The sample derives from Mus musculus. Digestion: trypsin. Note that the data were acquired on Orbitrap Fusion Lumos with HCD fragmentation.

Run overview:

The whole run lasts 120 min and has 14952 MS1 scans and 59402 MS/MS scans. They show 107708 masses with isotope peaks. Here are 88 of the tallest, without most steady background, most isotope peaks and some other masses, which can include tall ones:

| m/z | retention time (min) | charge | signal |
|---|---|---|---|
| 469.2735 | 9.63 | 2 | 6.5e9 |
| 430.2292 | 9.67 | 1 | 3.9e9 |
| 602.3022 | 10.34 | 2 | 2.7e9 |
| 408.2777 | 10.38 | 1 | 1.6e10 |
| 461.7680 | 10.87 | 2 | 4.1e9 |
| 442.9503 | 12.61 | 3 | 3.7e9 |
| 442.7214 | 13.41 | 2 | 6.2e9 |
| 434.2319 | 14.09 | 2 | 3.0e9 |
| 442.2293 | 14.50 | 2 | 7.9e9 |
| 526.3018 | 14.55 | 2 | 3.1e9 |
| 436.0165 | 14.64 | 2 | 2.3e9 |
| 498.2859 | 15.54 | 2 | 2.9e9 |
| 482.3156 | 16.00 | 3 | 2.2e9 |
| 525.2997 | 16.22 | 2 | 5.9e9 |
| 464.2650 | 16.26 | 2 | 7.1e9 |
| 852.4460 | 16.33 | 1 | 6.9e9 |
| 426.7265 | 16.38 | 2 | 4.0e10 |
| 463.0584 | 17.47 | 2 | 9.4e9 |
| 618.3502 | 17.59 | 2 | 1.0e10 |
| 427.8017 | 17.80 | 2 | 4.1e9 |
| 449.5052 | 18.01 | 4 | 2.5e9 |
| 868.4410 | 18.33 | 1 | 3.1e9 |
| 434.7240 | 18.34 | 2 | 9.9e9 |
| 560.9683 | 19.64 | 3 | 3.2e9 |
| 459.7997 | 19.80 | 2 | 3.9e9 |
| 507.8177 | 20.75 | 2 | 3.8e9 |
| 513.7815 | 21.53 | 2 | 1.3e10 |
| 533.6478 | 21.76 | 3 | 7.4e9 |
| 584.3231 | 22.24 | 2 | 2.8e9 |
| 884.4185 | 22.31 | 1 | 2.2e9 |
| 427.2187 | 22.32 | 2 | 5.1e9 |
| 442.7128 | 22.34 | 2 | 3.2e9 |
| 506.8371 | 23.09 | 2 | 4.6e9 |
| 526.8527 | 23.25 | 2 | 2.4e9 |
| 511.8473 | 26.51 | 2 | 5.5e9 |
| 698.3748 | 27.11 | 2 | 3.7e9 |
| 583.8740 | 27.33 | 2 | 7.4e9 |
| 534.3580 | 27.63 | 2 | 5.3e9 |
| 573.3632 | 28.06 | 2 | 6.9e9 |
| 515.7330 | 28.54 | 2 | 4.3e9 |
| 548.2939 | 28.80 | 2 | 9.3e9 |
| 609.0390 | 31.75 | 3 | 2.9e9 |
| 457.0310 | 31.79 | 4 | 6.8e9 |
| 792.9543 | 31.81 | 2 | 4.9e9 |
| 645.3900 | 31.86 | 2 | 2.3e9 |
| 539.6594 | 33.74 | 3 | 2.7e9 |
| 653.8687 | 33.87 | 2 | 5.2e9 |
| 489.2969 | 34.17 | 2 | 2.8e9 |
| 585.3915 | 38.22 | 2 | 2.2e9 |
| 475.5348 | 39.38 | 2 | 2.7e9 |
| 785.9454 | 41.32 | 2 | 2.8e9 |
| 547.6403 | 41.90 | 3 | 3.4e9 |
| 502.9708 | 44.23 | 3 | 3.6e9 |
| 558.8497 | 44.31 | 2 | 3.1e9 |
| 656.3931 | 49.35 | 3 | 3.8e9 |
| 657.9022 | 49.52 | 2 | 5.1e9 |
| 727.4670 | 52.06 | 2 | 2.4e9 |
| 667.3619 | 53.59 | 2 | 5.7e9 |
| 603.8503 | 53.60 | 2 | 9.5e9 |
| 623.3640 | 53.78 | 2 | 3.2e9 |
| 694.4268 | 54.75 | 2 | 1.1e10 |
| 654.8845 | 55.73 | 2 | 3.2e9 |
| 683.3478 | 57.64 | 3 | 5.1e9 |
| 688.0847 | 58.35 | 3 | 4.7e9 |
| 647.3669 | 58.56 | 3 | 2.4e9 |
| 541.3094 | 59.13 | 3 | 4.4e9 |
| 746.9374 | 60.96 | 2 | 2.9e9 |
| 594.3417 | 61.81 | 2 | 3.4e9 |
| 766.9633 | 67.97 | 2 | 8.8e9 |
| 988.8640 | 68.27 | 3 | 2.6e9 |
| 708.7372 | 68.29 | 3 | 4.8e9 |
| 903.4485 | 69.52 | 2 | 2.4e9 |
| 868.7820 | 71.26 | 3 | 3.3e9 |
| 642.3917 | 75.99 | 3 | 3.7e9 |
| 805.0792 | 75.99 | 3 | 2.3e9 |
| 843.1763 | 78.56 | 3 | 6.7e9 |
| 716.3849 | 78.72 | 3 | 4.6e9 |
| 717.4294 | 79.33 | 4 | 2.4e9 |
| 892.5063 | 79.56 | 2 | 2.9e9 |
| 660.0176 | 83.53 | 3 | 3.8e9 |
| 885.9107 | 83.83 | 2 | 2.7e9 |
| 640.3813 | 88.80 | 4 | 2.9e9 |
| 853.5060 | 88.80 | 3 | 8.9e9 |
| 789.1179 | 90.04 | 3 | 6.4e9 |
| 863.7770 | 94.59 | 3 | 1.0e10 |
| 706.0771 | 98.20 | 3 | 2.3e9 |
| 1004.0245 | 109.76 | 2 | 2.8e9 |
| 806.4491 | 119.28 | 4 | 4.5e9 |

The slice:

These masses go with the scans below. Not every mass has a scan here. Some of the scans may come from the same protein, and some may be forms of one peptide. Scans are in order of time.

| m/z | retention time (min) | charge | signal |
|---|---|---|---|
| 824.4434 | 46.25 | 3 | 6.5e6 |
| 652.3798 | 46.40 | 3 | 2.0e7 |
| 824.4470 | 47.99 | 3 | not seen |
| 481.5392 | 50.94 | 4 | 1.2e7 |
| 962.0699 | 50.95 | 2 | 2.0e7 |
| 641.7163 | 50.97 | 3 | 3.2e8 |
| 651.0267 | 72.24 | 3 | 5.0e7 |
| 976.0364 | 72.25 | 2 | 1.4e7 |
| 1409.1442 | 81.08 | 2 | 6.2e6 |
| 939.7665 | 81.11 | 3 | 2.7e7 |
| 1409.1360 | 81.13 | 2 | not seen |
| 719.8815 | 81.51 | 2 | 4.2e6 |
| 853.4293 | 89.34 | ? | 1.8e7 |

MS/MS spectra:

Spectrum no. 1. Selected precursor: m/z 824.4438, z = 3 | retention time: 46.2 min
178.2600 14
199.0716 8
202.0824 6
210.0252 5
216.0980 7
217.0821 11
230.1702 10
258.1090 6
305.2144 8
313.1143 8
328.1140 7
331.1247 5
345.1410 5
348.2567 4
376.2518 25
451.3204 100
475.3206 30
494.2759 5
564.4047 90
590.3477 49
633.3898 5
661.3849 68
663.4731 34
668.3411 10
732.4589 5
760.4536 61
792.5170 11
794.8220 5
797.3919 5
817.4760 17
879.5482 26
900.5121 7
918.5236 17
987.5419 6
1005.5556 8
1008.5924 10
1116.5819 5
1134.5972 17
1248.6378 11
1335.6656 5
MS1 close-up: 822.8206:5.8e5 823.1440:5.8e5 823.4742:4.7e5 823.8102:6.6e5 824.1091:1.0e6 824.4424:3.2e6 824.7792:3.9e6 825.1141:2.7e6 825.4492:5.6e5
Top hit: (tmtpro)-AVN(deam)AVGTSENSQESEVIK(tmtpro)
Conf.: 99%
Other candidates: none found
Annotated peaks: 451.3204 is y1, 564.4047 is y2, 661.3849 is b4, 760.4536 is b5, 590.3477 is b3, 663.4731 is y3, 475.3206 is b2, 879.5482 is y5, 376.2518 is b1, 817.4760 is b6, 918.5236 is b7, 1134.5972 is b9, 1248.6378 is b10, 792.5170 is y4, 217.0821 is internal SE, 1008.5924 is y6, 1005.5556 is b8, 199.0716 is internal SE-H2O, 305.2144 is intact tag, 313.1143 is internal SEN-H2O, 216.0980 is internal SQ, 900.5121 is b7-H2O, 258.1090 is internal QE, 202.0824 is internal NS, 987.5419 is b8-H2O, 1116.5819 is b9-H2O, 345.1410 is internal SQE, 732.4589 is a5, 633.3898 is a4, 331.1247 is internal SEN, 1335.6656 is b11, 348.2567 is a1

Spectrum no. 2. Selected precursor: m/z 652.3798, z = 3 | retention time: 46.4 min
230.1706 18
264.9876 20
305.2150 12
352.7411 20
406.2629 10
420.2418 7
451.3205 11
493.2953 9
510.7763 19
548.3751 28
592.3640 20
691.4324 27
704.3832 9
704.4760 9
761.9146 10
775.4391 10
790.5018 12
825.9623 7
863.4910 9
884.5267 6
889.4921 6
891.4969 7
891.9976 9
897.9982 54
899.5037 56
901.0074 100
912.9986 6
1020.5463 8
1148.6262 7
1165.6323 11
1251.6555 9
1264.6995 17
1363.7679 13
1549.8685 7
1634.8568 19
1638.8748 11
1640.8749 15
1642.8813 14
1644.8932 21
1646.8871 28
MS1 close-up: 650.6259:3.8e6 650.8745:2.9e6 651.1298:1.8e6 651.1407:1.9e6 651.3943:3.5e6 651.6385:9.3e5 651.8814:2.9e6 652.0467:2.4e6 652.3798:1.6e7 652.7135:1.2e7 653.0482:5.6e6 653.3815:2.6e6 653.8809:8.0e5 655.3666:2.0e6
Top hit: (tmtpro)-TSVVVQW(diox)DRPK(tmtpro)
Conf.: 90%
Other candidates: none found
Annotated peaks: 548.3751 is y2, 691.4324 is b4, 592.3640 is b3, 352.7411 is y3^2, 510.7763 is y5-NH3^2, 1264.6995 is y7, 1363.7679 is y8, 305.2150 is intact tag, 790.5018 is b5, 451.3205 is y1, 1165.6323 is y6, 775.4391 is y10^2, 406.2629 is b1, 704.3832 is b9^2, 704.4760 is y3, 493.2953 is b2, 1251.6555 is b8, 1020.5463 is y5-NH3, 1549.8685 is y10

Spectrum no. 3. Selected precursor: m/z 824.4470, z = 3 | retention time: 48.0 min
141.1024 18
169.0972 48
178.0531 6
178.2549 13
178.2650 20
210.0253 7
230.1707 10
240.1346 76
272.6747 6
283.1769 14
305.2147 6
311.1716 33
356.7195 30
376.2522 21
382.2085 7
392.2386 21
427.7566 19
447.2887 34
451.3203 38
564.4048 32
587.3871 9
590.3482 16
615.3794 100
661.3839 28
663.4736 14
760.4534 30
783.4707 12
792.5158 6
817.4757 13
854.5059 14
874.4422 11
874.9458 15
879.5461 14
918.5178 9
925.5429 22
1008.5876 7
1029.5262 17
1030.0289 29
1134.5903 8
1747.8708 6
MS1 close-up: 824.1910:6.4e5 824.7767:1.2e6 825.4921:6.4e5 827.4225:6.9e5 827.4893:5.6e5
The same precursor as scan 1, but 2 min later. The peaks in common include that scan's b7, b9, y1, y2, y3, y4, y5 and y6.
Top hit: (tmtpro)-AVN(deam)AVGTSENSQESEVIK(tmtpro)
Conf.: 98%
Other candidates: none found
Annotated peaks: 451.3203 is y1, 564.4048 is y2, 760.4534 is b5, 661.3839 is b4, 376.2522 is b1, 590.3482 is b3, 879.5461 is y5, 663.4736 is y3, 817.4757 is b6, 918.5178 is b7, 1134.5903 is b9, 1008.5876 is y6, 305.2147 is intact tag, 792.5158 is y4

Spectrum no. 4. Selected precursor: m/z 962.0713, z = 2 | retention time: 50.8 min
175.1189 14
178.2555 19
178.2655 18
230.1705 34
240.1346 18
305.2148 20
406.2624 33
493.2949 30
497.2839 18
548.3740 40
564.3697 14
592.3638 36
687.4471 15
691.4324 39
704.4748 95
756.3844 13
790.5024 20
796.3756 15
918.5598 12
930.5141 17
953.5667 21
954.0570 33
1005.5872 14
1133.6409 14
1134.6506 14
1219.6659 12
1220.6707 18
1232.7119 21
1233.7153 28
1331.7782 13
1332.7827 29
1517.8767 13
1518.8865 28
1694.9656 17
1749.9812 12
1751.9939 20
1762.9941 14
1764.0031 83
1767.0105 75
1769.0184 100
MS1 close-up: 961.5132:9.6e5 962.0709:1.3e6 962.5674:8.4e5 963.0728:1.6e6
Against scan 2, the neutral mass is about 31.99 Da lighter. The peaks in common include that scan's b1, b2, b3, b4, b5, y2 and y3. Moved by the same mass: scan 2's b8 to 1219.6659, y6 to 1133.6409, y7 to 1232.7119, y8 to 1331.7782, y10 to 1517.8767.
Top hit: (tmtpro)-TSVVVQWDRPK(tmtpro)
Conf.: 99%
Other candidates: none found
Annotated peaks: 704.4748 is y3, 548.3740 is y2, 691.4324 is b4, 592.3638 is b3, 406.2624 is b1, 493.2949 is b2, 1233.7153 is y7+i, 1232.7119 is y7, 953.5667 is precursor-NH3^2, 305.2148 is intact tag, 790.5024 is b5, 1220.6707 is b8+i, 687.4471 is y3-NH3, 1134.6506 is y6+i, 1005.5872 is y5, 564.3697 is a3, 1133.6409 is y6, 1517.8767 is y10, 1331.7782 is y8, 1219.6659 is b8, 918.5598 is b6

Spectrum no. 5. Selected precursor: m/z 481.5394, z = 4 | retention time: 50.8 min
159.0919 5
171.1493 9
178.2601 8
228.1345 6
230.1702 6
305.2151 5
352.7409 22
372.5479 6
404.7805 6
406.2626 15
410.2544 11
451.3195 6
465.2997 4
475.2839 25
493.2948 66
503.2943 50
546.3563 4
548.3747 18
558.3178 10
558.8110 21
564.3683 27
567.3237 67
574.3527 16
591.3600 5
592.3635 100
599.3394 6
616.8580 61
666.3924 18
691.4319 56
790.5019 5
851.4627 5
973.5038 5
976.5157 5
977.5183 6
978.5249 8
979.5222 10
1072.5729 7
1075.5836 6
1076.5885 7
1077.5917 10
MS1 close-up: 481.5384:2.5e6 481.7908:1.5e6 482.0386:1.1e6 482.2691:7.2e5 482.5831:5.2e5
The same neutral mass as scan 4, in a different charge state and at about the same time. Recurring here: that scan's b1, b2, b3, b4, b5 and y2.
Top hit: (tmtpro)-TSVVVQWDRPK(tmtpro)
Conf.: 99%
Other candidates: none found
Annotated peaks: 592.3635 is b3, 567.3237 is y6^2, 493.2948 is b2, 616.8580 is y7^2, 691.4319 is b4, 503.2943 is y5^2, 564.3683 is a3, 475.2839 is b2-H2O, 352.7409 is y3^2, 558.8110 is y6-NH3^2, 666.3924 is y8^2, 548.3747 is y2, 574.3527 is b3-H2O, 406.2626 is b1, 410.2544 is y4^2, 558.3178 is y6-H2O^2, 228.1345 is internal VQ, 451.3195 is y1, 305.2151 is intact tag, 790.5019 is b5, 159.0919 is Imm-W, 465.2997 is a2

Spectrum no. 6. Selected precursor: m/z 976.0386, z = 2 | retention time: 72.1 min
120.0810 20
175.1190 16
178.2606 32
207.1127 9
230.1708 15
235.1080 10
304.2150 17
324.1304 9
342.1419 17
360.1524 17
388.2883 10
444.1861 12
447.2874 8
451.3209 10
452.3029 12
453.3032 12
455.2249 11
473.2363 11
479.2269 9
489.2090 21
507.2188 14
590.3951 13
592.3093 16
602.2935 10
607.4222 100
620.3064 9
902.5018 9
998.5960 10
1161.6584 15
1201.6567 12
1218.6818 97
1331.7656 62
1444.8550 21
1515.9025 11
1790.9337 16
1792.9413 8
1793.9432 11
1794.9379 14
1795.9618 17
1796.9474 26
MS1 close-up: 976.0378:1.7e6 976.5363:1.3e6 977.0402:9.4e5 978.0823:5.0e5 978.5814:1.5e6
Top hit: FSGGSAIIGYYLDK(tmtpro)R
Conf.: 99%
Other candidates: none found
Annotated peaks: 607.4222 is y2, 1218.6818 is y7, 1331.7656 is y8, 1444.8550 is y9, 489.2090 is b6-H2O, 120.0810 is Imm-F, 592.3093 is a7, 175.1190 is y1, 1161.6584 is y6, 507.2188 is b6, 590.3951 is y2-NH3, 1201.6567 is y7-NH3, 998.5960 is y5, 235.1080 is b2, 602.2935 is b7-H2O, 620.3064 is b7, 207.1127 is a2, 902.5018 is y14^2, 479.2269 is a6

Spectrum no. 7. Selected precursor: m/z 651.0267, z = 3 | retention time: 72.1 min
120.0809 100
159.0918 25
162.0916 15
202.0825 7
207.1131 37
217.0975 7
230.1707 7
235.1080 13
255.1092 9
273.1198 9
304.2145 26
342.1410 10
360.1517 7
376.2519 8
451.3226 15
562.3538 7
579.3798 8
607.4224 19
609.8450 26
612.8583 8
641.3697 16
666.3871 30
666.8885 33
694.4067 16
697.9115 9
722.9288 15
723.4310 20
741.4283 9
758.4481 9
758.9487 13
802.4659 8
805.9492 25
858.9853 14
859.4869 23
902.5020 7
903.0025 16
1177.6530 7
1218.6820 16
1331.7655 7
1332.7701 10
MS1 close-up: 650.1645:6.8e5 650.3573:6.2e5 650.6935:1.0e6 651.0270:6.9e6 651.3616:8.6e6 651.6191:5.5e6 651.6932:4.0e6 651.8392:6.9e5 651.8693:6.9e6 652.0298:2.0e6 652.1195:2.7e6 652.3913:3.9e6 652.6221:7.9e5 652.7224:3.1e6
The same neutral mass as scan 6, in a different charge state and at about the same time. Shared peaks include scan 6's b2, y2, y7, y8 and y14^2.
Top hit: FSGGSAIIGYYLDK(tmtpro)R
Conf.: 99%
Other candidates: none found
Annotated peaks: 120.0809 is Imm-F, 207.1131 is a2, 666.8885 is y8^2+i, 666.3871 is y8^2, 304.2145 is y2^2, 609.8450 is y7^2, 859.4869 is y13^2+i, 723.4310 is y9^2+i, 607.4224 is y2, 1218.6820 is y7, 722.9288 is y9^2, 858.9853 is y13^2, 758.9487 is y10^2+i, 235.1080 is b2, 1332.7701 is y8+i, 758.4481 is y10^2, 273.1198 is internal GGSA, 1331.7655 is y8, 902.5020 is y14^2, 202.0825 is internal SGG, 217.0975 is b2-H2O

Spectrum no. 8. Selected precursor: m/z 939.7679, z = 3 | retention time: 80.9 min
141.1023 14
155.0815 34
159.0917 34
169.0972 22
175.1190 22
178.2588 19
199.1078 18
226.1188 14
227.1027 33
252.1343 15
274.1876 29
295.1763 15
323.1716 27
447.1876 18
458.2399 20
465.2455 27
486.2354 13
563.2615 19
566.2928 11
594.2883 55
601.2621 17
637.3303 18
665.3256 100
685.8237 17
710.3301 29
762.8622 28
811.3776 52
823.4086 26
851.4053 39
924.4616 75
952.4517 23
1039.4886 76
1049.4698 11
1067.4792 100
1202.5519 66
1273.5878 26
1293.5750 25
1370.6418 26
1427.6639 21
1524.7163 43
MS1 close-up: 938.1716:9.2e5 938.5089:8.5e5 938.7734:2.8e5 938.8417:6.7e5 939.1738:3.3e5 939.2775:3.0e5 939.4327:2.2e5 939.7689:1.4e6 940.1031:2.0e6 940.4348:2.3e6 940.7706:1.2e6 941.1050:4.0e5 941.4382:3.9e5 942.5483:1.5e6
Top hit: (tmtpro)-C(cam)EAWTDPEPGPAYDLTFC(cam)EVR
Conf.: 99%
Other candidates: none found
Annotated peaks: 1067.4792 is b6, 665.3256 is b3, 1039.4886 is y8, 924.4616 is y7, 1202.5519 is y9, 594.2883 is b2, 811.3776 is y6, 1524.7163 is y13, 851.4053 is b4, 155.0815 is internal PG, 159.0917 is Imm-W, 227.1027 is internal PE, 710.3301 is y5, 274.1876 is y2, 762.8622 is y13^2, 465.2455 is b1, 323.1716 is internal PGPA, 823.4086 is a4, 1273.5878 is y10, 1370.6418 is y11, 1293.5750 is b8, 952.4517 is b5, 169.0972 is internal PA, 175.1190 is y1, 1427.6639 is y12, 563.2615 is y4, 447.1876 is internal PAYD, 637.3303 is a3, 199.1078 is internal PE-CO, 685.8237 is y11^2, 601.2621 is internal PGPAYD, 252.1343 is internal PGP, 226.1188 is internal GPA, 141.1023 is internal PA-CO, 486.2354 is internal PGPAY, 566.2928 is a2, 1049.4698 is b6-H2O

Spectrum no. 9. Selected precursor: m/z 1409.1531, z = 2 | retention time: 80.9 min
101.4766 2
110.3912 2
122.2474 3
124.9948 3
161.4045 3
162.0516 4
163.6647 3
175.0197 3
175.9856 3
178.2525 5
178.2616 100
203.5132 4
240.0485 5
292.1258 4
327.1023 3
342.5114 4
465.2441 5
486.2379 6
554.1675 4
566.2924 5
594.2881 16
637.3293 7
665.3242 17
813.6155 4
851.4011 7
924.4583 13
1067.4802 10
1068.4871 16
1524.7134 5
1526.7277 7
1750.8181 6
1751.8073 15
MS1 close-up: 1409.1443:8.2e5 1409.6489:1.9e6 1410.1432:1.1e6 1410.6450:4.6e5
The same neutral mass as scan 8, at another charge and at about the same time. Recurring here: that scan's b1, b2, b3, b4, b6, y7 and y13.
Top hit: (tmtpro)-C(cam)EAWTDPEPGPAYDLTFC(cam)EVR
Conf.: 90%
Other candidates: none found
Annotated peaks: 665.3242 is b3, 594.2881 is b2, 924.4583 is y7, 1067.4802 is b6, 637.3293 is a3, 851.4011 is b4, 486.2379 is internal PGPAY, 1750.8181 is y15, 465.2441 is b1, 1524.7134 is y13, 566.2924 is a2

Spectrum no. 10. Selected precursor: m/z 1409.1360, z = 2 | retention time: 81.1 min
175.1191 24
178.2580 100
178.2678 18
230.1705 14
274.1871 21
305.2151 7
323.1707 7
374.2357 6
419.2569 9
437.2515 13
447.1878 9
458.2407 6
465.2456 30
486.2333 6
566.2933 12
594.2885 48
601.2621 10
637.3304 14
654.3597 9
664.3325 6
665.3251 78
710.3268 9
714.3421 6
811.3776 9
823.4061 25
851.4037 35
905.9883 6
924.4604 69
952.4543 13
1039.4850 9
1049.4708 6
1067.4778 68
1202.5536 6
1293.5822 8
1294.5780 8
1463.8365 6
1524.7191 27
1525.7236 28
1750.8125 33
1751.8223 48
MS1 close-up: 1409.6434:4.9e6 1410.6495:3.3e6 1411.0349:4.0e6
Same neutral mass as scan 8, in a different charge state and at about the same time. Shared peaks include scan 8's y1, y2, y5, y6, y7, y8, y9 and y13.
Top hit: (tmtpro)-C(cam)EAWTDPEPGPAYDLTFC(cam)EVR
Conf.: 90%
Other candidates: none found
Annotated peaks: 665.3251 is b3, 924.4604 is y7, 1067.4778 is b6, 1751.8223 is y15+i, 594.2885 is b2, 851.4037 is b4, 1750.8125 is y15, 465.2456 is b1, 1525.7236 is y13+i, 1524.7191 is y13, 823.4061 is a4, 175.1191 is y1, 274.1871 is y2, 637.3304 is a3, 437.2515 is a1, 952.4543 is b5, 566.2933 is a2, 601.2621 is internal PGPAYD, 1039.4850 is y8, 710.3268 is y5, 811.3776 is y6, 447.1878 is internal PAYD, 1294.5780 is b8+i, 1293.5822 is b8, 323.1707 is internal PGPA, 305.2151 is intact tag, 714.3421 is y12^2, 1202.5536 is y9, 486.2333 is internal PGPAY, 1049.4708 is b6-H2O

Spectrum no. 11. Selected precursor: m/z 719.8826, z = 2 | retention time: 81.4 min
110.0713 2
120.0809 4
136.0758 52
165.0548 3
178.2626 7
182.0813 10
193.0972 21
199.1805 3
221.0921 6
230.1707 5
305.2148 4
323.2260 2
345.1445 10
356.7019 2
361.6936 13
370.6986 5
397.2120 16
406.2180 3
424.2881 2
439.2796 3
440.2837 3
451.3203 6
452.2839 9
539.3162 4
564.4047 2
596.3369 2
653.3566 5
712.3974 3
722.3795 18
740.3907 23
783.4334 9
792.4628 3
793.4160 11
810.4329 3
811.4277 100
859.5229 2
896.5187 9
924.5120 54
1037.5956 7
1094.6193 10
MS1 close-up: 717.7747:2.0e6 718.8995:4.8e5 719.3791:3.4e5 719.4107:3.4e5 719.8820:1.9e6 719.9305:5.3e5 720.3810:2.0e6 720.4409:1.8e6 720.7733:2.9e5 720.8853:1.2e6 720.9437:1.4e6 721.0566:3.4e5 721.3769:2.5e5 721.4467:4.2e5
Top hit: (tmtpro)-FSGGSAIIGYY
Conf.: 99%
Other candidates: none found
Annotated peaks: 811.4277 is b6, 924.5120 is b7, 136.0758 is Imm-Y, 740.3907 is b5, 193.0972 is internal GY-CO, 722.3795 is b5-H2O, 793.4160 is b6-H2O, 345.1445 is y2, 182.0813 is y1, 1094.6193 is b9, 452.2839 is b1, 896.5187 is a7, 783.4334 is a6, 1037.5956 is b8, 221.0921 is internal GY, 653.3566 is b4, 120.0809 is Imm-F, 539.3162 is b2, 305.2148 is intact tag, 712.3974 is a5, 596.3369 is b3, 424.2881 is a1

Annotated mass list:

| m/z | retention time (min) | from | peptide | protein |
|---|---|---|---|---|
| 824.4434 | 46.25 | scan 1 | (tmtpro)-AVN(deam)AVGTSENSQESEVIK(tmtpro) | Myom2 |
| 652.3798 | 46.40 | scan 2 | (tmtpro)-TSVVVQW(diox)DRPK(tmtpro) | Myom2 |
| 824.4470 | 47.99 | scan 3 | (tmtpro)-AVN(deam)AVGTSENSQESEVIK(tmtpro) | Myom2 |
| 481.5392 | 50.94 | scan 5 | (tmtpro)-TSVVVQWDRPK(tmtpro) | Myom2 |
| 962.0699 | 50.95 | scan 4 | (tmtpro)-TSVVVQWDRPK(tmtpro) | Myom2 |
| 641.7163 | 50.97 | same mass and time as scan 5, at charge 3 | (tmtpro)-TSVVVQWDRPK(tmtpro) | Myom2 |
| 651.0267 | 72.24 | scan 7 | FSGGSAIIGYYLDK(tmtpro)R | Myom2 |
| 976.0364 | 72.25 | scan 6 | FSGGSAIIGYYLDK(tmtpro)R | Myom2 |
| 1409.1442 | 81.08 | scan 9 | (tmtpro)-C(cam)EAWTDPEPGPAYDLTFC(cam)EVR | Myom2 |
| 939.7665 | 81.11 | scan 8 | (tmtpro)-C(cam)EAWTDPEPGPAYDLTFC(cam)EVR | Myom2 |
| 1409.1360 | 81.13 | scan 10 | (tmtpro)-C(cam)EAWTDPEPGPAYDLTFC(cam)EVR | Myom2 |
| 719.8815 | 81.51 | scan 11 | (tmtpro)-FSGGSAIIGYY | Myom2 |
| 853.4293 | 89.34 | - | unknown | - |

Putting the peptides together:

- Scans 1, 2, 3, 4, 5, 6, 7, 8, 9, 10 and 11: 5 peptides of Myomesin 2 (Myom2, Q14BI5). These scans cover residues 626-636, 686-703, 736-750 and 805-825 of its 1463 residues.